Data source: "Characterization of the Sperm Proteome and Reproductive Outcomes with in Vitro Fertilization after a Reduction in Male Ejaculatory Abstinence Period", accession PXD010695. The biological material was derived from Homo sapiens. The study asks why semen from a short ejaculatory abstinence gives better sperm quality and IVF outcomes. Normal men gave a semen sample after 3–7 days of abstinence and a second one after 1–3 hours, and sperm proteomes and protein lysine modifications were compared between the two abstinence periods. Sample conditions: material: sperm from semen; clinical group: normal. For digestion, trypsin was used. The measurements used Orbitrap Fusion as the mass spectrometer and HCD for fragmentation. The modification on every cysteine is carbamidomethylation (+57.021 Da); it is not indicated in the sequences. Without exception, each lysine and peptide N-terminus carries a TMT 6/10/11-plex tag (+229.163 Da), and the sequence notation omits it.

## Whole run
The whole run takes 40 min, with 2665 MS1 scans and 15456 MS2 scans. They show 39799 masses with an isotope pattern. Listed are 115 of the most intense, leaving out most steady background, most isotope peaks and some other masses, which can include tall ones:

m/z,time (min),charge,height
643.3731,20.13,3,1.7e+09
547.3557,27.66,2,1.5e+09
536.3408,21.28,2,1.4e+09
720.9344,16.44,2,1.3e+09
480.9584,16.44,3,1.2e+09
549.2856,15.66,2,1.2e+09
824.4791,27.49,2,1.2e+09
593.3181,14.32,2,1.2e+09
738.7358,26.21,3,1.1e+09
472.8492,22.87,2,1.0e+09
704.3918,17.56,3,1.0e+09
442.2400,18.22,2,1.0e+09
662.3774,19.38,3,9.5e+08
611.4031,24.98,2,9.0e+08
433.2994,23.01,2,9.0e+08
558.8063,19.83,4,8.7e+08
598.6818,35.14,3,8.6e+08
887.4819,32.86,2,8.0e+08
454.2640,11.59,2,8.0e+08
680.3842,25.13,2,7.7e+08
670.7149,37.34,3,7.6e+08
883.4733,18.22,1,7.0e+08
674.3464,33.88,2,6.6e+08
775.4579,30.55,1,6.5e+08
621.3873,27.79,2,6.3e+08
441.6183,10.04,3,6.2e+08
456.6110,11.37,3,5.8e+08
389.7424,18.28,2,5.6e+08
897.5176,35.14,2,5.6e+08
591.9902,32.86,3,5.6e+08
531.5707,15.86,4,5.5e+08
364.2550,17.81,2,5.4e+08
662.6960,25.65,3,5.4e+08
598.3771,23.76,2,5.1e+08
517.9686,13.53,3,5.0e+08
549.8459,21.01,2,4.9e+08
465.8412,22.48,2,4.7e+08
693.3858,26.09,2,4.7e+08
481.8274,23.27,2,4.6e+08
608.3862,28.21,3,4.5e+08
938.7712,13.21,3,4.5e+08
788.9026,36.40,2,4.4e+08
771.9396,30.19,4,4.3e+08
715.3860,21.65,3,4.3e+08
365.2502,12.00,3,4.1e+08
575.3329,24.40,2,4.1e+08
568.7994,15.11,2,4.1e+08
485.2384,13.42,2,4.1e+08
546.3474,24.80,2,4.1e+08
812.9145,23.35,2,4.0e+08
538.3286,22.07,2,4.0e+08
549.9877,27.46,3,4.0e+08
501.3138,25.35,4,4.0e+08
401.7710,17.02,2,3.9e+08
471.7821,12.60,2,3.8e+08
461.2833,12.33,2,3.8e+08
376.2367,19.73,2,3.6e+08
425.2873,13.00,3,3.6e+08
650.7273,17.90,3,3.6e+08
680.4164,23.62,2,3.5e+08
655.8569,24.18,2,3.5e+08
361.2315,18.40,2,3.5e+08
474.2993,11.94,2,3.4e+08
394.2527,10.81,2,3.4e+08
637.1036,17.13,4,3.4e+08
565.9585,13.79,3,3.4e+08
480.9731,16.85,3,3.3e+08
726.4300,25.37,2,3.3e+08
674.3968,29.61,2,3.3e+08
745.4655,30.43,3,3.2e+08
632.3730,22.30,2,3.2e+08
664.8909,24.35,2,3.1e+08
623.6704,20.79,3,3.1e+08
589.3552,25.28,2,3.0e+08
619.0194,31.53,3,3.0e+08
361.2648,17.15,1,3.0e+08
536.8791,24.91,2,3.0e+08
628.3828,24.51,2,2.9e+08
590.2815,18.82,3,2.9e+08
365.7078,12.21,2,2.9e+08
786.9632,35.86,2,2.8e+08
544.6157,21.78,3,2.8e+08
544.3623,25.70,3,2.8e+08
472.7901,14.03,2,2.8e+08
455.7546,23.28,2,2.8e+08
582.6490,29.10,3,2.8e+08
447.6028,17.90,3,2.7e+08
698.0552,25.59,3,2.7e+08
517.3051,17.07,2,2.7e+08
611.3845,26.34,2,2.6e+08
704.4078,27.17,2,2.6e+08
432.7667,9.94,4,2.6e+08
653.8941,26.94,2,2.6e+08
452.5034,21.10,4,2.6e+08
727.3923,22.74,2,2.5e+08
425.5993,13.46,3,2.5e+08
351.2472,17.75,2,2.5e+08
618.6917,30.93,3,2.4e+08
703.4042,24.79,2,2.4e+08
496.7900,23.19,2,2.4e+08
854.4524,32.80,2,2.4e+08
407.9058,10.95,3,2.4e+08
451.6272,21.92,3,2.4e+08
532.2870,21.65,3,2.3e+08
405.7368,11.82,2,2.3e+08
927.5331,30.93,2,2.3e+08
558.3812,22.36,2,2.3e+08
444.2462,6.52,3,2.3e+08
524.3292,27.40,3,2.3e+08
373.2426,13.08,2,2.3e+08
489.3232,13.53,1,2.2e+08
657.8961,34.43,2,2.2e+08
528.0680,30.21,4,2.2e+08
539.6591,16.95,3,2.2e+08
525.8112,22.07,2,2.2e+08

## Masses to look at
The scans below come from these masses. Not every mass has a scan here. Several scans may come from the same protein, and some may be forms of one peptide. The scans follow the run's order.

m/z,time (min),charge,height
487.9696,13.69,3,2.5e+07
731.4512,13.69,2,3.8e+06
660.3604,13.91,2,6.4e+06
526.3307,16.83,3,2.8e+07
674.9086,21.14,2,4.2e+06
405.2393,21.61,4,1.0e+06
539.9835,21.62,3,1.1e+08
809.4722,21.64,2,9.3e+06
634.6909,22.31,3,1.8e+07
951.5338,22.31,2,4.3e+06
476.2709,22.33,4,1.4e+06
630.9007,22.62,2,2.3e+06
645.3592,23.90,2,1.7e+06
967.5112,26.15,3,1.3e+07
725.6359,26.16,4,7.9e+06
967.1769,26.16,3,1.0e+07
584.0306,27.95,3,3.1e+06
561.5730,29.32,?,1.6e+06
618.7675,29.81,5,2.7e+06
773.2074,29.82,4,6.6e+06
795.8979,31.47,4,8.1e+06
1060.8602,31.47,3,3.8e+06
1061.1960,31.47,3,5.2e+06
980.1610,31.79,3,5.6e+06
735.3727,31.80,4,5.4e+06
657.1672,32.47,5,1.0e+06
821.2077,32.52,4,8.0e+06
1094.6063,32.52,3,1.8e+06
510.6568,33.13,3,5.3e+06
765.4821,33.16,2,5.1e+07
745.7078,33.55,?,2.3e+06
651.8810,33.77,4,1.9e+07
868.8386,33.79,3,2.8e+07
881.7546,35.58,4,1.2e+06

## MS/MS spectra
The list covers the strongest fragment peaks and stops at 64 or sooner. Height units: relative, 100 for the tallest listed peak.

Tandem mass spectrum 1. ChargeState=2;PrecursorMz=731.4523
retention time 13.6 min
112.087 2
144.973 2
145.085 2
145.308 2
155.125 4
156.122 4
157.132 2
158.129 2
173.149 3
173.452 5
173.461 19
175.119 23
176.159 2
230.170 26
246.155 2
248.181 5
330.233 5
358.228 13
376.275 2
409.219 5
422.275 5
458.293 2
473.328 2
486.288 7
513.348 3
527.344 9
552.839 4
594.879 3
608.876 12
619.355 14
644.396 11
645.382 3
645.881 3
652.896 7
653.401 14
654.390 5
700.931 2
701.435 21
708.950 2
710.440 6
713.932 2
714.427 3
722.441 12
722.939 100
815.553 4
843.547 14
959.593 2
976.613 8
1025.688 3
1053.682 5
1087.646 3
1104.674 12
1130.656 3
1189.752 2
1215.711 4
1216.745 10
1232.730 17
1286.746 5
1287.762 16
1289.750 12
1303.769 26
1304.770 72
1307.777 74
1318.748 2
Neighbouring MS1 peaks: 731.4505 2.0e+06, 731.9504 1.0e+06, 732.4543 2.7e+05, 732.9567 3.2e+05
Proposed sequence: QQKPIYAR
Est. probability: 0.99
Source protein: Outer dynein arm-docking complex subunit 4 (ODAD4, Q96NG3)
Peak labels: 175.119 (y(1)) | 246.155 (y(2)) | 409.219 (y(3)) | 619.355 (y(5)) | 976.613 (y(6)) | 1104.674 (y(7)) | 552.839 (y(7)++) | 358.228 (b(1)) | 486.288 (b(2)) | 843.547 (b(3)) | 1053.682 (b(5)) | 527.344 (b(5)++) | 1216.745 (b(6)) | 608.876 (b(6)++) | 644.396 (b(7)++) | 959.593 (y(6)-NH3) | 1087.646 (y(7)-NH3) | 330.233 (a(1)) | 458.293 (a(2)) | 815.553 (a(3)) | 1025.688 (a(5)) | 722.441 (p-H2O++) | 722.939 (p-NH3++) | 112.087 (immonium R-NH3) | 230.170 (intact tag)

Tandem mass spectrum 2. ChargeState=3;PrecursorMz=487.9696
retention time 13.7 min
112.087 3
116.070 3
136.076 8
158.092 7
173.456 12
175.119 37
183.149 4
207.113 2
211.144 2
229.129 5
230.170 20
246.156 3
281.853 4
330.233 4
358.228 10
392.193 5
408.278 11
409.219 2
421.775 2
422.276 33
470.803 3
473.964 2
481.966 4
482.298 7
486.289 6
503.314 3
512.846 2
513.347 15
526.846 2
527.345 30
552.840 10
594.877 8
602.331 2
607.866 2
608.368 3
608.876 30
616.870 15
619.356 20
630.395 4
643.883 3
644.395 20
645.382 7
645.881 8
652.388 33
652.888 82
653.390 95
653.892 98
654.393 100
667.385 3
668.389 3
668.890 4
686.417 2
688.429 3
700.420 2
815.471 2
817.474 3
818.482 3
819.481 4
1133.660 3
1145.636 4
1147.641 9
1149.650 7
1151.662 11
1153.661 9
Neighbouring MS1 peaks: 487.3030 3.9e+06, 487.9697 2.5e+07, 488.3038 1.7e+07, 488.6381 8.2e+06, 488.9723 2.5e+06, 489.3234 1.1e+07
The same neutral mass as scan 1, at another charge and at about the same time. Recurring here: that scan's b(5)++, b(6)++, b(7)++, y(1), y(2), y(3), y(5) and y(7)++.
Proposed sequence: QQKPIYAR
Est. probability: 0.99
Source protein: Outer dynein arm-docking complex subunit 4 (ODAD4, Q96NG3)
Peak labels: 175.119 (y(1)) | 246.156 (y(2)) | 409.219 (y(3)) | 619.356 (y(5)) | 552.840 (y(7)++) | 358.228 (b(1)) | 486.289 (b(2)) | 422.276 (b(3)++) | 470.803 (b(4)++) | 527.345 (b(5)++) | 608.876 (b(6)++) | 644.395 (b(7)++) | 158.092 (y(1)-NH3) | 229.129 (y(2)-NH3) | 392.193 (y(3)-NH3) | 602.331 (y(5)-NH3) | 330.233 (a(1)) | 481.966 (p-H2O+++) | 482.298 (p-NH3+++) | 112.087 (immonium R-NH3) | 136.076 (immonium Y) | 230.170 (intact tag)

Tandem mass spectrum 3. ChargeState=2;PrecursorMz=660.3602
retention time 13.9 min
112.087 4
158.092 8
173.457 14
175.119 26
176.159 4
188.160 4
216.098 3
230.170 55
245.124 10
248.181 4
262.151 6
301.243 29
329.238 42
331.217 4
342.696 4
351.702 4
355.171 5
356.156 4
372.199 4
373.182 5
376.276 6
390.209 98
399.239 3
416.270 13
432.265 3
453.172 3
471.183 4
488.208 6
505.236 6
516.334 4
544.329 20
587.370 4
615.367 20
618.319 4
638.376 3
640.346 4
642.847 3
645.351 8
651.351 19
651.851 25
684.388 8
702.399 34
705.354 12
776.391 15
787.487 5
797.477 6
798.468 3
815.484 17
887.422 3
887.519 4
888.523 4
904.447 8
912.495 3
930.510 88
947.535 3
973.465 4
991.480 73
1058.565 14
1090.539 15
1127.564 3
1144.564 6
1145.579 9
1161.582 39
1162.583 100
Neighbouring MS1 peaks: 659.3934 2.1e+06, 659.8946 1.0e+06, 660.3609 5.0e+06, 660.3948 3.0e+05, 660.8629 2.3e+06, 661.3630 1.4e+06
Proposed sequence: VSQASIDQSR
Est. probability: 0.99
Source protein: Prostaglandin G/H synthase 2 (PTGS2, P35354)
Peak labels: 175.119 (y(1)) | 262.151 (y(2)) | 390.209 (y(3)) | 505.236 (y(4)) | 618.319 (y(5)) | 705.354 (y(6)) | 776.391 (y(7)) | 904.447 (y(8)) | 991.480 (y(9)) | 329.238 (b(1)) | 416.270 (b(2)) | 544.329 (b(3)) | 615.367 (b(4)) | 702.399 (b(5)) | 815.484 (b(6)) | 930.510 (b(7)) | 1058.565 (b(8)) | 158.092 (y(1)-NH3) | 245.124 (y(2)-NH3) | 372.199 (y(3)-H2O) | 373.182 (y(3)-NH3) | 488.208 (y(4)-NH3) | 887.422 (y(8)-NH3) | 973.465 (y(9)-H2O) | 684.388 (b(5)-H2O) | 797.477 (b(6)-H2O) | 912.495 (b(7)-H2O) | 301.243 (a(1)) | 516.334 (a(3)) | 587.370 (a(4)) | 787.487 (a(6)) | 651.351 (p-H2O++) | 651.851 (p-NH3++) | 216.098 (int. SQ) | 112.087 (immonium R-NH3) | 230.170 (intact tag)

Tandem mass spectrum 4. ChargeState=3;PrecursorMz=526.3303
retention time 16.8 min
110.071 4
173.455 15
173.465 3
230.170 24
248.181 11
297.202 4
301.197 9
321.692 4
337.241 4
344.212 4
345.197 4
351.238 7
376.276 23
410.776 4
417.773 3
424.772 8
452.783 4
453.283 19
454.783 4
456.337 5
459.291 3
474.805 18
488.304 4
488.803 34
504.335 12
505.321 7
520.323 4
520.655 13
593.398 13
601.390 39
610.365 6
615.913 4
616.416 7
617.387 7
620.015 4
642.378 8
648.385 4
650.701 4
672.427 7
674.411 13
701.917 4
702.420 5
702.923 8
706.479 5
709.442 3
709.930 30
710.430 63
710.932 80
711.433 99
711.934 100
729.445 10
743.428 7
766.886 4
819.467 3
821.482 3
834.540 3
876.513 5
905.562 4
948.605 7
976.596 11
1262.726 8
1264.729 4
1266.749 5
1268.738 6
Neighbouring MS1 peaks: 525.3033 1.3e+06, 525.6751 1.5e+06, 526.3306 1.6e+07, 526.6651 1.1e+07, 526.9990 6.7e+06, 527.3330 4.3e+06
Proposed sequence: NKFGAPQK
Est. probability: 0.99
Source protein: Trifunctional enzyme subunit alpha, mitochondrial (HADHA, P40939)
Peak labels: 376.276 (y(1)) | 504.335 (y(2)) | 601.390 (y(3)) | 301.197 (y(3)++) | 672.427 (y(4)) | 729.445 (y(5)) | 876.513 (y(6)) | 617.387 (y(7)++) | 344.212 (b(1)) | 351.238 (b(2)++) | 424.772 (b(3)++) | 905.562 (b(4)) | 453.283 (b(4)++) | 976.596 (b(5)) | 488.803 (b(5)++) | 948.605 (a(5)) | 520.323 (p-H2O+++) | 520.655 (p-NH3+++) | 230.170 (intact tag)

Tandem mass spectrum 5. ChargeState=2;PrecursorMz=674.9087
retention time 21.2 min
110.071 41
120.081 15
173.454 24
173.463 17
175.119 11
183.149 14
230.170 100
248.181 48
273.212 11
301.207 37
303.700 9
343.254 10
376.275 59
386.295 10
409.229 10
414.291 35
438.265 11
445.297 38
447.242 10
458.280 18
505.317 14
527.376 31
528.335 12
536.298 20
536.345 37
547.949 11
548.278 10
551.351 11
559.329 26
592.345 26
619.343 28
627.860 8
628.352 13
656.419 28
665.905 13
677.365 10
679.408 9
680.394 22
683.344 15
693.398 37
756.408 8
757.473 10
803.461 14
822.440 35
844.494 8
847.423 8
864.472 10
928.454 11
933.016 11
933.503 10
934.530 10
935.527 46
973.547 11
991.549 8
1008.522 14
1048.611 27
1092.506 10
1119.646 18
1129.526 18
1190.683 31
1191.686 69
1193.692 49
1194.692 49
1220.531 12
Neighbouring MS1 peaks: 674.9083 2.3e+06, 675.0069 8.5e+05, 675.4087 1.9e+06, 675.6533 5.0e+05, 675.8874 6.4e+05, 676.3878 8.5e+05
Proposed sequence: ALLETSEK
Est. probability: 0.99
Source protein: Pro-epidermal growth factor (EGF, P01133)
Peak labels: 376.275 (y(1)) | 505.317 (y(2)) | 592.345 (y(3)) | 693.398 (y(4)) | 822.440 (y(5)) | 935.527 (y(6)) | 1048.611 (y(7)) | 301.207 (b(1)) | 414.291 (b(2)) | 527.376 (b(3)) | 656.419 (b(4)) | 757.473 (b(5)) | 844.494 (b(6)) | 973.547 (b(7)) | 273.212 (a(1)) | 386.295 (a(2)) | 665.905 (p-H2O++) | 230.170 (intact tag)

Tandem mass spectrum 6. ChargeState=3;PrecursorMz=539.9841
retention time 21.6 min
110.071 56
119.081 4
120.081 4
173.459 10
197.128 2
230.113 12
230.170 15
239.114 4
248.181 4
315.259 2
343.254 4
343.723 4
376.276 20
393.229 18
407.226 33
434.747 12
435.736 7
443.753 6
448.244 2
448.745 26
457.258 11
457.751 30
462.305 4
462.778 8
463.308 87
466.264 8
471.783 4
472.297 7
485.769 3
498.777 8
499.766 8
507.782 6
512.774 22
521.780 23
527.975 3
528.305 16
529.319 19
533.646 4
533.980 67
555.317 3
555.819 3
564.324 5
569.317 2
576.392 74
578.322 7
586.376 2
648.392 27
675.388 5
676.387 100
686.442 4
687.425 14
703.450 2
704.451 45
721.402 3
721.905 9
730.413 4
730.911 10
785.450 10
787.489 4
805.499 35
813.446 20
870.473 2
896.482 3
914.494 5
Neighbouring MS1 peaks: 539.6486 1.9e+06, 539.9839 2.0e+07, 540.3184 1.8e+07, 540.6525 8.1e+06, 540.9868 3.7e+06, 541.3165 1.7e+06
Proposed sequence: LEGFHTQISK
Est. probability: 0.99
Source protein: Proteasome activator complex subunit 1 (PSME1, Q06323)
Peak labels: 376.276 (y(1)) | 463.308 (y(2)) | 576.392 (y(3)) | 704.451 (y(4)) | 805.499 (y(5)) | 471.783 (y(6)++) | 343.254 (b(1)) | 472.297 (b(2)) | 529.319 (b(3)) | 676.387 (b(4)) | 813.446 (b(5)) | 407.226 (b(5)++) | 914.494 (b(6)) | 457.751 (b(6)++) | 521.780 (b(7)++) | 578.322 (b(8)++) | 686.442 (y(4)-H2O) | 687.425 (y(4)-NH3) | 343.723 (y(4)-H2O++) | 787.489 (y(5)-H2O) | 462.778 (y(6)-H2O++) | 896.482 (b(6)-H2O) | 448.745 (b(6)-H2O++) | 512.774 (b(7)-H2O++) | 569.317 (b(8)-H2O++) | 315.259 (a(1)) | 648.392 (a(4)) | 785.450 (a(5)) | 533.980 (p-H2O+++) | 230.113 (int. TQ) | 239.114 (int. HT) | 110.071 (immonium H) | 120.081 (immonium F) | 230.170 (intact tag)

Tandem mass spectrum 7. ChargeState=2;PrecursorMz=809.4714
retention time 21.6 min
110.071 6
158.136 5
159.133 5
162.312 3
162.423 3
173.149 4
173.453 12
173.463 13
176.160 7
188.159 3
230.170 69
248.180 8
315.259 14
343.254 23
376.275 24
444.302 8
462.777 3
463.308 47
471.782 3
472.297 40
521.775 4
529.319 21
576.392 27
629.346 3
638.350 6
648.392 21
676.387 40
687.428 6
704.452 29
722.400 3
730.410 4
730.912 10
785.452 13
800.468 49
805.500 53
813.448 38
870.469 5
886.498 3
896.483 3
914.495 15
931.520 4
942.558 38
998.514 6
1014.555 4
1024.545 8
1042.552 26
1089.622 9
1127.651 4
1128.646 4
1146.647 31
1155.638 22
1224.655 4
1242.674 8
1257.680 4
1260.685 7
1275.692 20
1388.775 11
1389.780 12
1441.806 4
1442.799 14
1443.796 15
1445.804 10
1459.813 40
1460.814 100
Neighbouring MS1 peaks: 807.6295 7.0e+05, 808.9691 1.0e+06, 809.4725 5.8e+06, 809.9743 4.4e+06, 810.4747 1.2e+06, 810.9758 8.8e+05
The same neutral mass as scan 6, in a different charge state and at about the same time. The peaks in common include scan 6's b(6), b(7)++, y(1), y(2), y(3), y(4), y(5) and y(6)++.
Proposed sequence: LEGFHTQISK
Est. probability: 0.99
Source protein: Proteasome activator complex subunit 1 (PSME1, Q06323)
Peak labels: 376.275 (y(1)) | 463.308 (y(2)) | 576.392 (y(3)) | 704.452 (y(4)) | 805.500 (y(5)) | 942.558 (y(6)) | 471.782 (y(6)++) | 1089.622 (y(7)) | 1146.647 (y(8)) | 1275.692 (y(9)) | 638.350 (y(9)++) | 343.254 (b(1)) | 472.297 (b(2)) | 529.319 (b(3)) | 676.387 (b(4)) | 813.448 (b(5)) | 914.495 (b(6)) | 1042.552 (b(7)) | 521.775 (b(7)++) | 1155.638 (b(8)) | 1242.674 (b(9)) | 687.428 (y(4)-NH3) | 462.777 (y(6)-H2O++) | 1128.646 (y(8)-H2O) | 1257.680 (y(9)-H2O) | 629.346 (y(9)-H2O++) | 896.483 (b(6)-H2O) | 1024.545 (b(7)-H2O) | 1224.655 (b(9)-H2O) | 315.259 (a(1)) | 444.302 (a(2)) | 648.392 (a(4)) | 785.452 (a(5)) | 886.498 (a(6)) | 1014.555 (a(7)) | 800.468 (p-H2O++) | 110.071 (immonium H) | 230.170 (intact tag)

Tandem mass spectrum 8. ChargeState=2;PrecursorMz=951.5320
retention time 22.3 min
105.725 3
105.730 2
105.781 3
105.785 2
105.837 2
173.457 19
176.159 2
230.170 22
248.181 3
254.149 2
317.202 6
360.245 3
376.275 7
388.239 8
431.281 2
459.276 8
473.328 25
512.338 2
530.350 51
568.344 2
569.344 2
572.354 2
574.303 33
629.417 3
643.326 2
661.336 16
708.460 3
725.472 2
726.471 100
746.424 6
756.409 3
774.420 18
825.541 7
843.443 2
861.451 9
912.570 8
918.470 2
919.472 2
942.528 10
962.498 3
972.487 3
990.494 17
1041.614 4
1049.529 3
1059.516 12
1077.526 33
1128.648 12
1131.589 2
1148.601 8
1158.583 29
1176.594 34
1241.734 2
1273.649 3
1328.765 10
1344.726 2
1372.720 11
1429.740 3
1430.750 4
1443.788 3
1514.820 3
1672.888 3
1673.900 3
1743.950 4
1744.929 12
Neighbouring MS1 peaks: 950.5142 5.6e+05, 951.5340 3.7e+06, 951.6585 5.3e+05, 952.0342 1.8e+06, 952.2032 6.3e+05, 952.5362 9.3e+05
Proposed sequence: SAADSISESVPVGPK
Est. probability: 0.99
Source protein: Ubiquitin carboxyl-terminal hydrolase 5 (USP5, P45974)
Peak labels: 376.275 (y(1)) | 473.328 (y(2)) | 530.350 (y(3)) | 629.417 (y(4)) | 726.471 (y(5)) | 825.541 (y(6)) | 912.570 (y(7)) | 1041.614 (y(8)) | 1128.648 (y(9)) | 1241.734 (y(10)) | 1328.765 (y(11)) | 1443.788 (y(12)) | 1514.820 (y(13)) | 317.202 (b(1)) | 388.239 (b(2)) | 459.276 (b(3)) | 574.303 (b(4)) | 661.336 (b(5)) | 774.420 (b(6)) | 861.451 (b(7)) | 990.494 (b(8)) | 1077.526 (b(9)) | 1176.594 (b(10)) | 1273.649 (b(11)) | 1372.720 (b(12)) | 1429.740 (b(13)) | 512.338 (y(3)-H2O) | 643.326 (b(5)-H2O) | 756.409 (b(6)-H2O) | 843.443 (b(7)-H2O) | 972.487 (b(8)-H2O) | 1059.516 (b(9)-H2O) | 1158.583 (b(10)-H2O) | 360.245 (a(2)) | 431.281 (a(3)) | 746.424 (a(6)) | 962.498 (a(8)) | 1049.529 (a(9)) | 1148.601 (a(10)) | 1344.726 (a(12)) | 942.528 (p-H2O++) | 254.149 (int. PVG) | 230.170 (intact tag) | 1430.750 (b(13) iso1)

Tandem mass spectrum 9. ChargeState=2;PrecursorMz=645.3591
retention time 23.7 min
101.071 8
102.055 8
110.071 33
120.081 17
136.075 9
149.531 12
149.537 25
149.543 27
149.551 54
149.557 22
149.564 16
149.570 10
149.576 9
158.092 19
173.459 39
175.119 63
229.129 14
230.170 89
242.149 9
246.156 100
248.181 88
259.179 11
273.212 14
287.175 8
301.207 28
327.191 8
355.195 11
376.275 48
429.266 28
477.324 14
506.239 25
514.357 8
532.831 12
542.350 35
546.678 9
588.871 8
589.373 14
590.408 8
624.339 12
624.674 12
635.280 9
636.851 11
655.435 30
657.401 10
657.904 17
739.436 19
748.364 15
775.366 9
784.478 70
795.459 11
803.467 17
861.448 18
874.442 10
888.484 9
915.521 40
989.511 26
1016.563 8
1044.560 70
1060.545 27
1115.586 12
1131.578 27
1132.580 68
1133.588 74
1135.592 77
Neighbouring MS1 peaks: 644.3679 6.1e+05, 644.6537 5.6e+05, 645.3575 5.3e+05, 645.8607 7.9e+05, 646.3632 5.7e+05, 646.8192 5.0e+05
Proposed sequence: AQLLEMEAR
Est. probability: 0.99
Source protein: Coiled-coil domain-containing protein 166 (CCDC166, P0CW27)
Peak labels: 175.119 (y(1)) | 246.156 (y(2)) | 506.239 (y(4)) | 635.280 (y(5)) | 748.364 (y(6)) | 861.448 (y(7)) | 989.511 (y(8)) | 301.207 (b(1)) | 429.266 (b(2)) | 542.350 (b(3)) | 655.435 (b(4)) | 784.478 (b(5)) | 915.521 (b(6)) | 1044.560 (b(7)) | 1115.586 (b(8)) | 158.092 (y(1)-NH3) | 229.129 (y(2)-NH3) | 273.212 (a(1)) | 514.357 (a(3)) | 1016.563 (a(7)) | 636.851 (p-NH3++) | 101.071 (immonium Q) | 102.055 (immonium E) | 230.170 (intact tag)

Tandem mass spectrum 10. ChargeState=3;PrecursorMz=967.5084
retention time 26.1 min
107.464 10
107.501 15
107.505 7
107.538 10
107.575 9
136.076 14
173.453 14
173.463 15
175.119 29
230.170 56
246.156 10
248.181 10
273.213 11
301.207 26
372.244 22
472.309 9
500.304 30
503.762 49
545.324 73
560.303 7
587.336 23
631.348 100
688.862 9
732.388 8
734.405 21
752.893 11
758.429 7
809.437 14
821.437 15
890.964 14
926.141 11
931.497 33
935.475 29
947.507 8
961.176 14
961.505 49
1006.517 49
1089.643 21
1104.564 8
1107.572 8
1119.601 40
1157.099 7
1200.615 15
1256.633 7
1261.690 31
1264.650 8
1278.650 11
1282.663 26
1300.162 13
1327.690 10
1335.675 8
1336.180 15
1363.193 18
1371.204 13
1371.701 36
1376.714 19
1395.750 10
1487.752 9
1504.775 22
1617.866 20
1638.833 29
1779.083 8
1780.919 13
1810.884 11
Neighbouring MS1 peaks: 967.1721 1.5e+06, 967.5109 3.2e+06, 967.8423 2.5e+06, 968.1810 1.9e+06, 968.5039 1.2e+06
Proposed sequence: AAQSFSNALYLQDGDKNCLVAR with an M+1 precursor
Est. probability: 0.99
Source protein: Outer dynein arm-docking complex subunit 4 (ODAD4, Q96NG3)
Peak labels: 175.119 (y(1)) | 246.156 (y(2)) | 732.388 (y(6)) | 1089.643 (y(7)) | 545.324 (y(7)++) | 1261.690 (y(9)) | 631.348 (y(9)++) | 1376.714 (y(10)) | 688.862 (y(10)++) | 1504.775 (y(11)) | 752.893 (y(11)++) | 1617.866 (y(12)) | 809.437 (y(12)++) | 1780.919 (y(13)) | 890.964 (y(13)++) | 947.507 (y(14)++) | 1157.099 (y(18)++) | 1200.615 (y(19)++) | 1264.650 (y(20)++) | 1300.162 (y(21)++) | 301.207 (b(1)) | 372.244 (b(2)) | 500.304 (b(3)) | 587.336 (b(4)) | 734.405 (b(5)) | 821.437 (b(6)) | 935.475 (b(7)) | 1006.517 (b(8)) | 1119.601 (b(9)) | 1282.663 (b(10)) | 1395.750 (b(11)) | 1638.833 (b(13)) | 1810.884 (b(15)) | 1327.690 (b(20)++) | 1487.752 (y(11)-NH3) | 273.213 (a(1)) | 472.309 (a(3)) | 961.176 (p-H2O+++) | 961.505 (p-NH3+++) | 136.076 (immonium Y) | 230.170 (intact tag)

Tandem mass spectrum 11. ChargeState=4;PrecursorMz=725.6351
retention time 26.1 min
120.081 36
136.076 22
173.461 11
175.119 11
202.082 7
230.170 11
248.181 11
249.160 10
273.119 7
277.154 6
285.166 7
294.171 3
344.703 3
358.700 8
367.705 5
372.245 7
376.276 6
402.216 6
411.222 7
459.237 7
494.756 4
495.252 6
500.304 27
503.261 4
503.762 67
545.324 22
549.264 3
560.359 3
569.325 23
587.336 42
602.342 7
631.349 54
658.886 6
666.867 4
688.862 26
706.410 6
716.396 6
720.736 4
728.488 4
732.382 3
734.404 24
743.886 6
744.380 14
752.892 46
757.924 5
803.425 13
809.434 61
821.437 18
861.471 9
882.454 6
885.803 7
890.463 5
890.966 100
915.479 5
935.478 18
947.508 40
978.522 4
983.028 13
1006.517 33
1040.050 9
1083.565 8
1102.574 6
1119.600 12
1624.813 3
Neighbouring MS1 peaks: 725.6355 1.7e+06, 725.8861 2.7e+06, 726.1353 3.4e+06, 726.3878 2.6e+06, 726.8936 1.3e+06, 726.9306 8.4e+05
Proposed sequence: AAQSFSNALYLQDGDKNCLVAR
Est. probability: 0.99
Source protein: Outer dynein arm-docking complex subunit 4 (ODAD4, Q96NG3)
Peak labels: 175.119 (y(1)) | 732.382 (y(6)) | 545.324 (y(7)++) | 631.349 (y(9)++) | 688.862 (y(10)++) | 752.892 (y(11)++) | 809.434 (y(12)++) | 890.966 (y(13)++) | 947.508 (y(14)++) | 983.028 (y(15)++) | 1040.050 (y(16)++) | 1083.565 (y(17)++) | 372.245 (b(2)) | 500.304 (b(3)) | 587.336 (b(4)) | 734.404 (b(5)) | 821.437 (b(6)) | 935.478 (b(7)) | 1006.517 (b(8)) | 1119.600 (b(9)) | 743.886 (y(11)-H2O++) | 744.380 (y(11)-NH3++) | 882.454 (y(13)-NH3++) | 569.325 (b(4)-H2O) | 716.396 (b(5)-H2O) | 803.425 (b(6)-H2O) | 1102.574 (b(9)-NH3) | 706.410 (a(5)) | 978.522 (a(8)) | 202.082 (int. SN) | 249.160 (int. LY-CO) | 273.119 (int. SNA) | 277.154 (int. LY) | 120.081 (immonium F) | 136.076 (immonium Y) | 230.170 (intact tag)

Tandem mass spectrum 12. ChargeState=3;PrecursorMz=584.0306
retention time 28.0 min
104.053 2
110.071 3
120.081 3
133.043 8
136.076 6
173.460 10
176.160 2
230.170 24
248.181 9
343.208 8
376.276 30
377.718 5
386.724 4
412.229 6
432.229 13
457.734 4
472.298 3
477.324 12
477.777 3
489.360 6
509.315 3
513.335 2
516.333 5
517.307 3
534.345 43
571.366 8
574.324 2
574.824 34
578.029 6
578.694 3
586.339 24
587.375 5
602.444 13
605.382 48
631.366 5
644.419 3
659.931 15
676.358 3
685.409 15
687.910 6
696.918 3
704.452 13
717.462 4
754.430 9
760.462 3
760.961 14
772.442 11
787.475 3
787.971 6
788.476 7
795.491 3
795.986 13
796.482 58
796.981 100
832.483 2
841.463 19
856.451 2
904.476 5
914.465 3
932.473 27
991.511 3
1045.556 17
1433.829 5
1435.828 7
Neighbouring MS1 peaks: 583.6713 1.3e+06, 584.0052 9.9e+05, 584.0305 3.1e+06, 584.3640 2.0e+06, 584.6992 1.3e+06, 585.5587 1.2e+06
Proposed sequence: SDMLKDIIK
Est. probability: 0.99
Source protein: Melanoma-associated antigen D2 (MAGED2, Q9UNF1)
Peak labels: 376.276 (y(1)) | 489.360 (y(2)) | 602.444 (y(3)) | 659.931 (y(7)++) | 432.229 (b(2)) | 676.358 (b(4)) | 517.307 (b(5)++) | 574.824 (b(6)++) | 631.366 (b(7)++) | 687.910 (b(8)++) | 578.029 (p-H2O+++) | 104.053 (immonium M) | 230.170 (intact tag)
Another precursor seems to contribute: LGGEVSCLVAGTK (3+, m/z 583.67): 477.324 (y(2)) | 534.345 (y(3)) | 586.339 (b(4)) | 605.382 (y(4)) | 685.409 (b(5)) | 704.452 (y(5)) | 772.442 (b(6)) | 932.473 (b(7)) | 1045.556 (b(8))

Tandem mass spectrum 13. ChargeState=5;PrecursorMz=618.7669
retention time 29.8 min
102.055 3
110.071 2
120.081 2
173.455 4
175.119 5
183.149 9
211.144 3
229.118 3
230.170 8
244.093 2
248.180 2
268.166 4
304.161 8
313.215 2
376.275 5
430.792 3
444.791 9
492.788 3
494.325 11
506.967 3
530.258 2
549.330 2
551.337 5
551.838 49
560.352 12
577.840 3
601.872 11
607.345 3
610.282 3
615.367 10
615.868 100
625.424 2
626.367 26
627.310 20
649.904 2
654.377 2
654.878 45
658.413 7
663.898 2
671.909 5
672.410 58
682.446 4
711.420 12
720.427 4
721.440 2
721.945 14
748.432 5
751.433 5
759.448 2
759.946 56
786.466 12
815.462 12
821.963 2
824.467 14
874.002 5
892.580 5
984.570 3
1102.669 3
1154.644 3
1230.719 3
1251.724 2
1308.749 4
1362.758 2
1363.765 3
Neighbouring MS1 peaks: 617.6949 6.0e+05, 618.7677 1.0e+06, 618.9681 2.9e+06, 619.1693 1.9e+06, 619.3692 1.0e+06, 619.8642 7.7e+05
Proposed sequence: KMGLVDQLVEPLGPGLKPPEER
Est. probability: 0.99
Source protein: Trifunctional enzyme subunit alpha, mitochondrial (HADHA, P40939)
Peak labels: 175.119 (y(1)) | 304.161 (y(2)) | 530.258 (y(4)) | 627.310 (y(5)) | 984.570 (y(6)) | 492.788 (y(6)++) | 549.330 (y(7)++) | 577.840 (y(8)++) | 1251.724 (y(9)) | 626.367 (y(9)++) | 1308.749 (y(10)) | 654.878 (y(10)++) | 711.420 (y(11)++) | 759.946 (y(12)++) | 506.967 (y(12)+++) | 824.467 (y(13)++) | 874.002 (y(14)++) | 444.791 (b(4)++) | 494.325 (b(5)++) | 1102.669 (b(6)) | 551.838 (b(6)++) | 1230.719 (b(7)) | 615.868 (b(7)++) | 672.410 (b(8)++) | 721.945 (b(9)++) | 786.466 (b(10)++) | 610.282 (y(5)-NH3) | 751.433 (y(12)-NH3++) | 815.462 (y(13)-H2O++) | 663.898 (b(8)-NH3++) | 615.367 (p-NH3^5) | 183.149 (int. PL-CO) | 211.144 (int. PL) | 229.118 (int. VE) | 244.093 (int. DQ) | 268.166 (int. PLG) | 625.424 (int. PGLK) | 102.055 (immonium E) | 230.170 (intact tag)

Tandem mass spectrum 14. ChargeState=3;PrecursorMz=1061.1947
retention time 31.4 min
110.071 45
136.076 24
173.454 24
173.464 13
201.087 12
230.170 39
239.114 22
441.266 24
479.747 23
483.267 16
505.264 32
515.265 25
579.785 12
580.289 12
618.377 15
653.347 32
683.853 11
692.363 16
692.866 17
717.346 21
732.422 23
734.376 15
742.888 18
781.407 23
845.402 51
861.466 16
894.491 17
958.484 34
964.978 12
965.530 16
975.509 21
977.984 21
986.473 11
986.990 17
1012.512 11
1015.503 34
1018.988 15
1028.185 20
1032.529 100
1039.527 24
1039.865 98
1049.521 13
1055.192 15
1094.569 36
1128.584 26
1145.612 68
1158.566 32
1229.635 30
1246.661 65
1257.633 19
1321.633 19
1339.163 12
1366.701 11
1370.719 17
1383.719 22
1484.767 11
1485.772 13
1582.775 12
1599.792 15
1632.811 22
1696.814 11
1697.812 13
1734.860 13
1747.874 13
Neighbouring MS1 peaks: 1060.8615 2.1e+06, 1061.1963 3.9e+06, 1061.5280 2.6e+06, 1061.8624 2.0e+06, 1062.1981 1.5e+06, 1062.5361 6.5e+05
Proposed sequence: M[Oxidation]GAPDAGLAEYLFDTHTLGNENKQN with an M+1 precursor
Est. probability: 0.99
Source protein: Ferritin, mitochondrial (FTMT, Q8N4E7)
Peak labels: 618.377 (y(3)) | 732.422 (y(4)) | 861.466 (y(5)) | 975.509 (y(6)) | 1032.529 (y(7)) | 1145.612 (y(8)) | 1246.661 (y(9)) | 1383.719 (y(10)) | 692.363 (y(10)++) | 1484.767 (y(11)) | 742.888 (y(11)++) | 1599.792 (y(12)) | 505.264 (b(3)) | 717.346 (b(5)) | 845.402 (b(7)) | 958.484 (b(8)) | 1158.566 (b(10)) | 1321.633 (b(11)) | 1696.814 (b(14)) | 479.747 (y(6)-NH3++) | 1015.503 (y(7)-NH3) | 1128.584 (y(8)-NH3) | 1229.635 (y(9)-NH3) | 1366.701 (y(10)-NH3) | 683.853 (y(10)-NH3++) | 734.376 (y(11)-NH3++) | 1582.775 (y(12)-NH3) | 441.266 (b(3)-CH4SO) | 653.347 (b(5)-CH4SO) | 781.407 (b(7)-CH4SO) | 894.491 (b(8)-CH4SO) | 965.530 (b(9)-CH4SO) | 1094.569 (b(10)-CH4SO) | 1257.633 (b(11)-CH4SO) | 1370.719 (b(12)-CH4SO) | 1632.811 (b(14)-CH4SO) | 1039.527 (p-CH4SO+++) | 1055.192 (p-NH3+++) | 201.087 (int. AE) | 239.114 (int. TH) | 110.071 (immonium H) | 136.076 (immonium Y) | 230.170 (intact tag) | 692.866 (y(10)++ iso1) | 1039.865 (p-CH4SO+++ iso1) | 1485.772 (y(11) iso1) | 1697.812 (b(14) iso1)

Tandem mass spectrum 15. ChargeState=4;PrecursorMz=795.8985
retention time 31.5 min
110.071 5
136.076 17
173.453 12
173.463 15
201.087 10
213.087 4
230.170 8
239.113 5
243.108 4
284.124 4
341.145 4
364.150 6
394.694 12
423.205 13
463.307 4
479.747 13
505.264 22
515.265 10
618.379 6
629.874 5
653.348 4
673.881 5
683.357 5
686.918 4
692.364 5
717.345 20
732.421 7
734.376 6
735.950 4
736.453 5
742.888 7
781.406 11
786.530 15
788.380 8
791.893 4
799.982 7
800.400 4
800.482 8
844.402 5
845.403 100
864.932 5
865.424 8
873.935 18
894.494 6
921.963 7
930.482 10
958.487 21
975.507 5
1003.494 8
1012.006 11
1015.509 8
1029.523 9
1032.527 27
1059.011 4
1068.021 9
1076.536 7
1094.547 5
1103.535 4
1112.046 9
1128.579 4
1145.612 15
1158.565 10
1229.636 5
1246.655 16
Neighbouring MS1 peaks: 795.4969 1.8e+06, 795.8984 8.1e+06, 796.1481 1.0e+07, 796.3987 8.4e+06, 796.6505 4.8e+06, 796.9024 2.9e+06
Proposed sequence: M[Oxidation]GAPDAGLAEYLFDTHTLGNENKQN
Est. probability: 0.99
Source protein: Ferritin, mitochondrial (FTMT, Q8N4E7)
Peak labels: 618.379 (y(3)) | 732.421 (y(4)) | 975.507 (y(6)) | 1032.527 (y(7)) | 1145.612 (y(8)) | 1246.655 (y(9)) | 692.364 (y(10)++) | 742.888 (y(11)++) | 800.400 (y(12)++) | 873.935 (y(13)++) | 930.482 (y(14)++) | 1012.006 (y(15)++) | 1076.536 (y(16)++) | 1112.046 (y(17)++) | 505.264 (b(3)) | 717.345 (b(5)) | 788.380 (b(6)) | 845.403 (b(7)) | 958.487 (b(8)) | 1029.523 (b(9)) | 1158.565 (b(10)) | 1103.535 (b(19)++) | 243.108 (y(2)-H2O) | 479.747 (y(6)-NH3++) | 1015.509 (y(7)-NH3) | 1128.579 (y(8)-NH3) | 1229.636 (y(9)-NH3) | 683.357 (y(10)-H2O++) | 734.376 (y(11)-NH3++) | 791.893 (y(12)-NH3++) | 864.932 (y(13)-H2O++) | 865.424 (y(13)-NH3++) | 921.963 (y(14)-NH3++) | 1003.494 (y(15)-NH3++) | 1068.021 (y(16)-NH3++) | 653.348 (b(5)-CH4SO) | 781.406 (b(7)-CH4SO) | 894.494 (b(8)-CH4SO) | 201.087 (int. AE) | 213.087 (int. PD) | 239.113 (int. TH) | 284.124 (int. APD) | 341.145 (int. GAPD) | 364.150 (int. AEY) | 110.071 (immonium H) | 136.076 (immonium Y) | 230.170 (intact tag)

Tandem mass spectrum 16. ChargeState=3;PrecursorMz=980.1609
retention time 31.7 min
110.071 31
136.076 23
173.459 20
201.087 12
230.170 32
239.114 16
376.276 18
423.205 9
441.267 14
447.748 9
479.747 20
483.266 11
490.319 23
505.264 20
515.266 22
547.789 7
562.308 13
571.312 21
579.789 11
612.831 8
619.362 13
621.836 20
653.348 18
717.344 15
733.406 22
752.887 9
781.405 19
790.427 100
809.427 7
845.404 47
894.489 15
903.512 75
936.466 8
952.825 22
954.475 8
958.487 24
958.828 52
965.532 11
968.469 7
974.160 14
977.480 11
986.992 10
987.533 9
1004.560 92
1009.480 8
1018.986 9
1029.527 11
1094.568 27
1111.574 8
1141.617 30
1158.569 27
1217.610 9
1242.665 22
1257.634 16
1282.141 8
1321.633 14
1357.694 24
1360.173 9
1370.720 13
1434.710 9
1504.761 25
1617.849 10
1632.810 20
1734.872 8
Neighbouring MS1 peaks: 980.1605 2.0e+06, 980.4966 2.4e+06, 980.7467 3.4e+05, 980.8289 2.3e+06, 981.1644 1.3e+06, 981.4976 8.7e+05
Against scan 15, the neutral mass is about 242.10 Da lighter. Recurring here: scan 15's b(3), b(5), b(7), b(8), b(9) and b(10). Shifted by that mass: scan 15's y(3) to 376.276 (y(1) here), y(4) to 490.319 (y(2) here), y(6) to 733.406 (y(4) here), y(7) to 790.427 (y(5) here), y(8) to 903.512 (y(6) here).
Proposed sequence: M[Oxidation]GAPDAGLAEYLFDTHTLGNENK
Est. probability: 0.99
Source protein: Ferritin, mitochondrial (FTMT, Q8N4E7)
Peak labels: 376.276 (y(1)) | 490.319 (y(2)) | 619.362 (y(3)) | 733.406 (y(4)) | 790.427 (y(5)) | 903.512 (y(6)) | 1004.560 (y(7)) | 1141.617 (y(8)) | 571.312 (y(8)++) | 1242.665 (y(9)) | 621.836 (y(9)++) | 1357.694 (y(10)) | 1504.761 (y(11)) | 752.887 (y(11)++) | 1617.849 (y(12)) | 809.427 (y(12)++) | 1111.574 (y(18)++) | 1217.610 (y(20)++) | 505.264 (b(3)) | 717.344 (b(5)) | 845.404 (b(7)) | 958.487 (b(8)) | 1029.527 (b(9)) | 1158.569 (b(10)) | 1321.633 (b(11)) | 1434.710 (b(12)) | 987.533 (y(7)-NH3) | 562.308 (y(8)-H2O++) | 612.831 (y(9)-H2O++) | 441.267 (b(3)-CH4SO) | 653.348 (b(5)-CH4SO) | 781.405 (b(7)-CH4SO) | 894.489 (b(8)-CH4SO) | 965.532 (b(9)-CH4SO) | 1094.568 (b(10)-CH4SO) | 1257.634 (b(11)-CH4SO) | 1370.720 (b(12)-CH4SO) | 1632.810 (b(14)-CH4SO) | 1009.480 (b(17)-H2O++) | 958.828 (p-CH4SO+++) | 974.160 (p-H2O+++) | 201.087 (int. AE) | 239.114 (int. TH) | 110.071 (immonium H) | 136.076 (immonium Y) | 230.170 (intact tag)

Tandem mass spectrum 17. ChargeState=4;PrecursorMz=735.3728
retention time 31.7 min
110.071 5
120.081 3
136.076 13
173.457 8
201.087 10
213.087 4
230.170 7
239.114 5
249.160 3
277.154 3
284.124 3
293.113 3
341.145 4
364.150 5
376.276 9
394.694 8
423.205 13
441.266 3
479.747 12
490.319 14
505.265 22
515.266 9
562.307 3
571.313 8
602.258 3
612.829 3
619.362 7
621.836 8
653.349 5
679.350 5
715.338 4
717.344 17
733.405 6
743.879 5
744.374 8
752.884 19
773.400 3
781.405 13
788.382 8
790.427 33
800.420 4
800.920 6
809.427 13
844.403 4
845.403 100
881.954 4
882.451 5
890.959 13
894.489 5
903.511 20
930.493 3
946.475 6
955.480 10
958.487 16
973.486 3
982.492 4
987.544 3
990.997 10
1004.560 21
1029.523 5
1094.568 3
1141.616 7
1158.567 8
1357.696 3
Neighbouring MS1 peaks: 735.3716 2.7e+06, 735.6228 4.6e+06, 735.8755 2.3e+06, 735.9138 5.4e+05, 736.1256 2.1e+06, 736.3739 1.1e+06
Same neutral mass as scan 16, in a different charge state and at about the same time. Recurring here: scan 16's y(6), y(7), y(8), y(8)++, y(9)++, y(10), y(11)++ and y(12)++.
Proposed sequence: M[Oxidation]GAPDAGLAEYLFDTHTLGNENK
Est. probability: 0.99
Source protein: Ferritin, mitochondrial (FTMT, Q8N4E7)
Peak labels: 376.276 (y(1)) | 490.319 (y(2)) | 619.362 (y(3)) | 733.405 (y(4)) | 790.427 (y(5)) | 903.511 (y(6)) | 1004.560 (y(7)) | 1141.616 (y(8)) | 571.313 (y(8)++) | 621.836 (y(9)++) | 1357.696 (y(10)) | 679.350 (y(10)++) | 752.884 (y(11)++) | 809.427 (y(12)++) | 890.959 (y(13)++) | 955.480 (y(14)++) | 990.997 (y(15)++) | 505.265 (b(3)) | 717.344 (b(5)) | 788.382 (b(6)) | 845.403 (b(7)) | 958.487 (b(8)) | 1029.523 (b(9)) | 1158.567 (b(10)) | 773.400 (y(5)-NH3) | 562.307 (y(8)-H2O++) | 612.829 (y(9)-H2O++) | 743.879 (y(11)-H2O++) | 744.374 (y(11)-NH3++) | 800.420 (y(12)-H2O++) | 800.920 (y(12)-NH3++) | 881.954 (y(13)-H2O++) | 882.451 (y(13)-NH3++) | 946.475 (y(14)-H2O++) | 982.492 (y(15)-NH3++) | 441.266 (b(3)-CH4SO) | 653.349 (b(5)-CH4SO) | 781.405 (b(7)-CH4SO) | 894.489 (b(8)-CH4SO) | 1094.568 (b(10)-CH4SO) | 930.493 (a(8)) | 201.087 (int. AE) | 213.087 (int. PD) | 239.114 (int. TH) | 249.160 (int. YL-CO) | 277.154 (int. YL) | 284.124 (int. APD) | 293.113 (int. EY) | 341.145 (int. GAPD) | 364.150 (int. AEY) | 110.071 (immonium H) | 120.081 (immonium F) | 136.076 (immonium Y) | 230.170 (intact tag)

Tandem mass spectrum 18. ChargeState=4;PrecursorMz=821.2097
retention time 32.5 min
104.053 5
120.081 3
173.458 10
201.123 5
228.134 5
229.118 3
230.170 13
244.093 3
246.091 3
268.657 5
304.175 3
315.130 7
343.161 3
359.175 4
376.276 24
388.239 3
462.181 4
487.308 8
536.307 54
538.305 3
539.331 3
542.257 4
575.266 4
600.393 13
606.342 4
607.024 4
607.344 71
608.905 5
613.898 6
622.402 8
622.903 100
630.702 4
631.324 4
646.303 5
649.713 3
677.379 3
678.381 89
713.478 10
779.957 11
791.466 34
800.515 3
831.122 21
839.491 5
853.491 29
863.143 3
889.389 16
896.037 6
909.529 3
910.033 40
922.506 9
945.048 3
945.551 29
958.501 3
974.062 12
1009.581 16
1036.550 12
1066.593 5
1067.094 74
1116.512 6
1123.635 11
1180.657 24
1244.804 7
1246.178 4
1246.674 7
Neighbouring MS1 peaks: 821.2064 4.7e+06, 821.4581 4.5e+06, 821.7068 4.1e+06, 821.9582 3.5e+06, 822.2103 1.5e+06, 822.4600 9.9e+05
Proposed sequence: SAVLISSKPGCFIAGADINMLAACK
Est. probability: 0.99
Source protein: Trifunctional enzyme subunit alpha, mitochondrial (HADHA, P40939)
Peak labels: 376.276 (y(1)) | 536.307 (y(2)) | 268.657 (y(2)++) | 607.344 (y(3)) | 304.175 (y(3)++) | 678.381 (y(4)) | 791.466 (y(5)) | 922.506 (y(6)) | 1036.550 (y(7)) | 388.239 (b(2)) | 487.308 (b(3)) | 600.393 (b(4)) | 713.478 (b(5)) | 800.515 (b(6)) | 1244.804 (b(8)) | 622.903 (b(8)++) | 779.957 (b(11)++) | 853.491 (b(12)++) | 910.033 (b(13)++) | 945.551 (b(14)++) | 974.062 (b(15)++) | 1009.581 (b(16)++) | 1067.094 (b(17)++) | 1123.635 (b(18)++) | 1180.657 (b(19)++) | 1246.178 (b(20)++) | 613.898 (b(8)-H2O++) | 201.123 (int. IS) | 228.134 (int. IN) | 229.118 (int. DI) | 244.093 (int. GAD) | 246.091 (int. NM) | 315.130 (int. AGAD) | 343.161 (int. DIN) | 359.175 (int. INM) | 462.181 (int. PGCF) | 575.266 (int. PGCFI) | 646.303 (int. PGCFIA) | 104.053 (immonium M) | 120.081 (immonium F) | 230.170 (intact tag) | 1246.674 (b(20)++ iso1)

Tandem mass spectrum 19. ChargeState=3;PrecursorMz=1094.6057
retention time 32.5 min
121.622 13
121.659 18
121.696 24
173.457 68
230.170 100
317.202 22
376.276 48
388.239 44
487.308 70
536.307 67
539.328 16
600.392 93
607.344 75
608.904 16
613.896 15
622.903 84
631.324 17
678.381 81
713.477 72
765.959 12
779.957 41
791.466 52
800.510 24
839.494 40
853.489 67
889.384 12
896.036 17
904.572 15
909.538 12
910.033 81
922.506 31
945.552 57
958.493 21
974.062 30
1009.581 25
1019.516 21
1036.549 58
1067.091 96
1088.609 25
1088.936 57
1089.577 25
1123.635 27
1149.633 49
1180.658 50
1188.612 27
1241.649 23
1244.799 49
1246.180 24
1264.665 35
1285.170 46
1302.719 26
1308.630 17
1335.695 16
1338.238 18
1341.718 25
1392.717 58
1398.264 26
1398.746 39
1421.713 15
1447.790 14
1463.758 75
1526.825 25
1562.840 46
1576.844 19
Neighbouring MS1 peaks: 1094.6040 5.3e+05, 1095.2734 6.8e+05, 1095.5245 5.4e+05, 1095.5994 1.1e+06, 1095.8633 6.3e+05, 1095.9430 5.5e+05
Same neutral mass as scan 18, at another charge and at about the same time. The peaks in common include that scan's b(20)++, y(1), y(2), y(3), y(4), y(5), y(6) and y(7).
Proposed sequence: SAVLISSKPGCFIAGADINMLAACK
Est. probability: 0.99
Source protein: Trifunctional enzyme subunit alpha, mitochondrial (HADHA, P40939)
Peak labels: 376.276 (y(1)) | 536.307 (y(2)) | 607.344 (y(3)) | 678.381 (y(4)) | 791.466 (y(5)) | 922.506 (y(6)) | 1036.549 (y(7)) | 1149.633 (y(8)) | 1264.665 (y(9)) | 1335.695 (y(10)) | 1392.717 (y(11)) | 1463.758 (y(12)) | 1576.844 (y(13)) | 1019.516 (y(17)++) | 1241.649 (y(19)++) | 1285.170 (y(20)++) | 1341.718 (y(21)++) | 1398.264 (y(22)++) | 1447.790 (y(23)++) | 317.202 (b(1)) | 388.239 (b(2)) | 487.308 (b(3)) | 600.392 (b(4)) | 713.477 (b(5)) | 800.510 (b(6)) | 1244.799 (b(8)) | 622.903 (b(8)++) | 779.957 (b(11)++) | 853.489 (b(12)++) | 910.033 (b(13)++) | 945.552 (b(14)++) | 974.062 (b(15)++) | 1009.581 (b(16)++) | 1067.091 (b(17)++) | 1123.635 (b(18)++) | 1180.658 (b(19)++) | 1246.180 (b(20)++) | 1302.719 (b(21)++) | 1338.238 (b(22)++) | 613.896 (b(8)-H2O++) | 1088.609 (p-H2O+++) | 1088.936 (p-NH3+++) | 230.170 (intact tag)

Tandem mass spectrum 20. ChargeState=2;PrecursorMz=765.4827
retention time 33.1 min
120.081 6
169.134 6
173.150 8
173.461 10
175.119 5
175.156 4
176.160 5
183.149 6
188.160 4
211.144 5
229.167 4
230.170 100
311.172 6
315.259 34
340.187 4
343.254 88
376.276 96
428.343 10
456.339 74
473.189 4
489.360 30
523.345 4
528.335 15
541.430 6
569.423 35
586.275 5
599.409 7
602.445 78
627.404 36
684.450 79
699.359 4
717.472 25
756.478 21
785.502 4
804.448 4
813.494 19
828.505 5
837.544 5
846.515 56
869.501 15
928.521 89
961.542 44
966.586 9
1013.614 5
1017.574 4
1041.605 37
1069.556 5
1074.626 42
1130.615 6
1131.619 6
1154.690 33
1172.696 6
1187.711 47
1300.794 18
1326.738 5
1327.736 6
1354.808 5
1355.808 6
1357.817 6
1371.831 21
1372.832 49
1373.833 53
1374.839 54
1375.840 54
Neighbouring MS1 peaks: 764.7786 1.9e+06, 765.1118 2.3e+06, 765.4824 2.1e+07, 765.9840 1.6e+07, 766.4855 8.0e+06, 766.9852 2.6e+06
Proposed sequence: LLLDEDLIK
Est. probability: 0.99
Source protein: Outer dynein arm-docking complex subunit 4 (ODAD4, Q96NG3)
Peak labels: 376.276 (y(1)) | 489.360 (y(2)) | 602.445 (y(3)) | 717.472 (y(4)) | 846.515 (y(5)) | 961.542 (y(6)) | 1074.626 (y(7)) | 1187.711 (y(8)) | 343.254 (b(1)) | 456.339 (b(2)) | 569.423 (b(3)) | 684.450 (b(4)) | 813.494 (b(5)) | 928.521 (b(6)) | 1041.605 (b(7)) | 1154.690 (b(8)) | 828.505 (y(5)-H2O) | 315.259 (a(1)) | 428.343 (a(2)) | 541.430 (a(3)) | 785.502 (a(5)) | 1013.614 (a(7)) | 756.478 (p-H2O++) | 473.189 (int. LDED) | 230.170 (intact tag)

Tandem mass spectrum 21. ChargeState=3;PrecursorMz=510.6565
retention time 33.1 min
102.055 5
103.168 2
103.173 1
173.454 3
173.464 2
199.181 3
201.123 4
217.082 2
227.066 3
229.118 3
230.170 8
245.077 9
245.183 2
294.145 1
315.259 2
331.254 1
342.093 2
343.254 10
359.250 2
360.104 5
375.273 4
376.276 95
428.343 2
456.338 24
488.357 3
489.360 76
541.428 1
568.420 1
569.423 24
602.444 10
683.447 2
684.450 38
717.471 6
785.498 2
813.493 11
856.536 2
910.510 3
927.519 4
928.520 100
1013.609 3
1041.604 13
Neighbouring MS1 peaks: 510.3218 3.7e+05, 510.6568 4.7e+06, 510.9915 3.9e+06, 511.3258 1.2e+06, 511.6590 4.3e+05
Same neutral mass as scan 20, at another charge and at about the same time. Shared peaks include that scan's b(4), b(5), b(6), b(7), y(1), y(2), y(3) and y(4).
Proposed sequence: LLLDEDLIK
Est. probability: 0.99
Source protein: Outer dynein arm-docking complex subunit 4 (ODAD4, Q96NG3)
Peak labels: 376.276 (y(1)) | 489.360 (y(2)) | 245.183 (y(2)++) | 602.444 (y(3)) | 717.471 (y(4)) | 343.254 (b(1)) | 456.338 (b(2)) | 569.423 (b(3)) | 684.450 (b(4)) | 813.493 (b(5)) | 928.520 (b(6)) | 1041.604 (b(7)) | 359.250 (y(1)-NH3) | 910.510 (b(6)-H2O) | 315.259 (a(1)) | 428.343 (a(2)) | 541.428 (a(3)) | 785.498 (a(5)) | 1013.609 (a(7)) | 201.123 (int. LD-CO) | 217.082 (int. DE-CO) | 227.066 (int. DE-H2O) | 229.118 (int. LD) | 245.077 (int. DE) | 342.093 (int. DED-H2O) | 360.104 (int. DED) | 102.055 (immonium E) | 230.170 (intact tag)

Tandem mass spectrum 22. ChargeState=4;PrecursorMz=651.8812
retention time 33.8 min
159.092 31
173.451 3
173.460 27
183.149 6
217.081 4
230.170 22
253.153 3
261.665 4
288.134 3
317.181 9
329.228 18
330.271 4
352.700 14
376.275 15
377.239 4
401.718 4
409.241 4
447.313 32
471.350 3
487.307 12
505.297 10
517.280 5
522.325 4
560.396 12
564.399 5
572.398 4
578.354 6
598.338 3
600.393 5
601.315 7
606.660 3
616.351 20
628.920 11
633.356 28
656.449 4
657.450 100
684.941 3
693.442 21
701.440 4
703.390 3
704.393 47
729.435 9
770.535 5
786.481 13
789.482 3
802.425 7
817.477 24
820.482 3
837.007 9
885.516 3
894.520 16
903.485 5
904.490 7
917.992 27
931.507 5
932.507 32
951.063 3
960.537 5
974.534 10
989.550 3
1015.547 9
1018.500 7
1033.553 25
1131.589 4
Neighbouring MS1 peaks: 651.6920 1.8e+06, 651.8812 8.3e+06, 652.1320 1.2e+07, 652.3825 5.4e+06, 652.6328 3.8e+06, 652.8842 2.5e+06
Proposed sequence: FQQAIDTWEEKIPLAK
Est. probability: 0.99
Source protein: Outer dynein arm-docking complex subunit 4 (ODAD4, Q96NG3)
Peak labels: 376.275 (y(1)) | 447.313 (y(2)) | 560.396 (y(3)) | 657.450 (y(4)) | 329.228 (y(4)++) | 770.535 (y(5)) | 564.399 (y(6)++) | 628.920 (y(7)++) | 693.442 (y(8)++) | 786.481 (y(9)++) | 837.007 (y(10)++) | 894.520 (y(11)++) | 951.063 (y(12)++) | 377.239 (b(1)) | 505.297 (b(2)) | 633.356 (b(3)) | 704.393 (b(4)) | 817.477 (b(5)) | 932.507 (b(6)) | 1033.553 (b(7)) | 917.992 (b(11)++) | 974.534 (b(12)++) | 885.516 (y(11)-H2O++) | 1015.547 (b(7)-H2O) | 789.482 (a(5)) | 217.081 (int. DT) | 288.134 (int. TW) | 471.350 (int. KI) | 487.307 (int. EK) | 598.338 (int. EEK-H2O) | 600.393 (int. EKI) | 616.351 (int. EEK) | 729.435 (int. EEKI) | 802.425 (int. WEEK) | 159.092 (immonium W) | 230.170 (intact tag)

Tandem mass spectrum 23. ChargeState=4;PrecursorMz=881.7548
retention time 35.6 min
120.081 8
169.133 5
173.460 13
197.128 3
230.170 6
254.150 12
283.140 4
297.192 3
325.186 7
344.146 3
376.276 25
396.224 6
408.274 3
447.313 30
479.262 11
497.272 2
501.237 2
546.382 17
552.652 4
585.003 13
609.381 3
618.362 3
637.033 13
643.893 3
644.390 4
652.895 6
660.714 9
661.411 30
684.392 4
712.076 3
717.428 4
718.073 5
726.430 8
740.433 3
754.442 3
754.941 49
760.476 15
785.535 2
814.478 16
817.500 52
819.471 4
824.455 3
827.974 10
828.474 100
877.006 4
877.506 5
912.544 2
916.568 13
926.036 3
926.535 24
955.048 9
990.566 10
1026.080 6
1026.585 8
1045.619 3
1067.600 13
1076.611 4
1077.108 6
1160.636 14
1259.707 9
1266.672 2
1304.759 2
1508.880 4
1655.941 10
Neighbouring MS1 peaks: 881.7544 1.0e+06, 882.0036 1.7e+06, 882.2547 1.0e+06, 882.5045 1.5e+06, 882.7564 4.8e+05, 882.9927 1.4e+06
Proposed sequence: KLDSLTTSFGFPVGAATLVDEVGVDVAK
Est. probability: 0.99
Source protein: Trifunctional enzyme subunit alpha, mitochondrial (HADHA, P40939)
Peak labels: 376.276 (y(1)) | 447.313 (y(2)) | 546.382 (y(3)) | 661.411 (y(4)) | 760.476 (y(5)) | 817.500 (y(6)) | 916.568 (y(7)) | 1045.619 (y(8)) | 1160.636 (y(9)) | 1259.707 (y(10)) | 408.274 (b(3)++) | 609.381 (b(7)++) | 652.895 (b(8)++) | 726.430 (b(9)++) | 1508.880 (b(10)) | 754.941 (b(10)++) | 1655.941 (b(11)) | 828.474 (b(11)++) | 877.006 (b(12)++) | 926.535 (b(13)++) | 955.048 (b(14)++) | 990.566 (b(15)++) | 1026.080 (b(16)++) | 1076.611 (b(17)++) | 643.893 (b(8)-H2O++) | 717.428 (b(9)-H2O++) | 819.471 (b(11)-H2O++) | 1067.600 (b(17)-H2O++) | 169.133 (int. PV-CO) | 197.128 (int. PV) | 254.150 (int. PVG) | 325.186 (int. PVGA) | 344.146 (int. VDE) | 396.224 (int. PVGAA) | 497.272 (int. PVGAAT) | 120.081 (immonium F) | 230.170 (intact tag) | 644.390 (b(8)-H2O++ iso1) | 877.506 (b(12)++ iso1) | 1026.585 (b(16)++ iso1) | 1077.108 (b(17)++ iso1)

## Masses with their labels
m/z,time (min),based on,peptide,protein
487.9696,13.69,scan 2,QQKPIYAR,ODAD4
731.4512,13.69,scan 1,QQKPIYAR,ODAD4
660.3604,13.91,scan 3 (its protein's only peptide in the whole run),VSQASIDQSR,PTGS2 (rests on one peptide)
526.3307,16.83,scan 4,NKFGAPQK,HADHA
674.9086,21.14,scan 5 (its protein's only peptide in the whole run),ALLETSEK,EGF (rests on one peptide)
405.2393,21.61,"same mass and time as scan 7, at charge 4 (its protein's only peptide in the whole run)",LEGFHTQISK,PSME1 (rests on one peptide)
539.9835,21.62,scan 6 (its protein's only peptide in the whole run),LEGFHTQISK,PSME1 (rests on one peptide)
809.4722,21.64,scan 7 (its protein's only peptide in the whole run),LEGFHTQISK,PSME1 (rests on one peptide)
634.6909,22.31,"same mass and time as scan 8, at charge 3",SAADSISESVPVGPK,USP5
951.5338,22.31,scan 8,SAADSISESVPVGPK,USP5
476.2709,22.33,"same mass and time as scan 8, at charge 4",SAADSISESVPVGPK,USP5
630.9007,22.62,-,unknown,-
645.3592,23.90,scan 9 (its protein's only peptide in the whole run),AQLLEMEAR,CCDC166 (rests on one peptide)
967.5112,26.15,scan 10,AAQSFSNALYLQDGDKNCLVAR with an M+1 precursor,ODAD4
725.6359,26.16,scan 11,AAQSFSNALYLQDGDKNCLVAR,ODAD4
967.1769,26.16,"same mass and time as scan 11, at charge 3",AAQSFSNALYLQDGDKNCLVAR,ODAD4
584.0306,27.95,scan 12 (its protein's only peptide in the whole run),SDMLKDIIK,MAGED2 (rests on one peptide)
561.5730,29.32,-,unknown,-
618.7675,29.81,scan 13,KMGLVDQLVEPLGPGLKPPEER,HADHA
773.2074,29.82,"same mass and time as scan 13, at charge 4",KMGLVDQLVEPLGPGLKPPEER,HADHA
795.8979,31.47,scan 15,M[Oxidation]GAPDAGLAEYLFDTHTLGNENKQN,FTMT
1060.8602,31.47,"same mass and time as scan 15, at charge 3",M[Oxidation]GAPDAGLAEYLFDTHTLGNENKQN,FTMT
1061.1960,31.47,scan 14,M[Oxidation]GAPDAGLAEYLFDTHTLGNENKQN with an M+1 precursor,FTMT
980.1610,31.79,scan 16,M[Oxidation]GAPDAGLAEYLFDTHTLGNENK,FTMT
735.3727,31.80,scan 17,M[Oxidation]GAPDAGLAEYLFDTHTLGNENK,FTMT
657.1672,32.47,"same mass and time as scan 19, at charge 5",SAVLISSKPGCFIAGADINMLAACK,HADHA
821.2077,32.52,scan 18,SAVLISSKPGCFIAGADINMLAACK,HADHA
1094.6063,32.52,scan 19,SAVLISSKPGCFIAGADINMLAACK,HADHA
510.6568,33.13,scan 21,LLLDEDLIK,ODAD4
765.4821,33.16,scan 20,LLLDEDLIK,ODAD4
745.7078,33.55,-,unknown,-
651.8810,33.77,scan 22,FQQAIDTWEEKIPLAK,ODAD4
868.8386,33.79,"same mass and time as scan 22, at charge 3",FQQAIDTWEEKIPLAK,ODAD4
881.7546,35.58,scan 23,KLDSLTTSFGFPVGAATLVDEVGVDVAK,HADHA

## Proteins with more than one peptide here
- Scans 1, 2, 10, 11, 20, 21 and 22: 4 peptides of Outer dynein arm-docking complex subunit 4 (ODAD4, Q96NG3). These scans cover residues 32-53, 204-212, 241-248 and 376-391 of its 672 residues.
- Scans 4, 13, 18, 19 and 23: 4 peptides of Trifunctional enzyme subunit alpha, mitochondrial (HADHA, P40939). These scans cover residues 87-111, 214-235, 352-359 and 570-597 of its 763 residues.
- Scans 14, 15, 16 and 17: 2 peptides of Ferritin, mitochondrial (FTMT, Q8N4E7). These scans cover residues 218-242 of its 242 residues.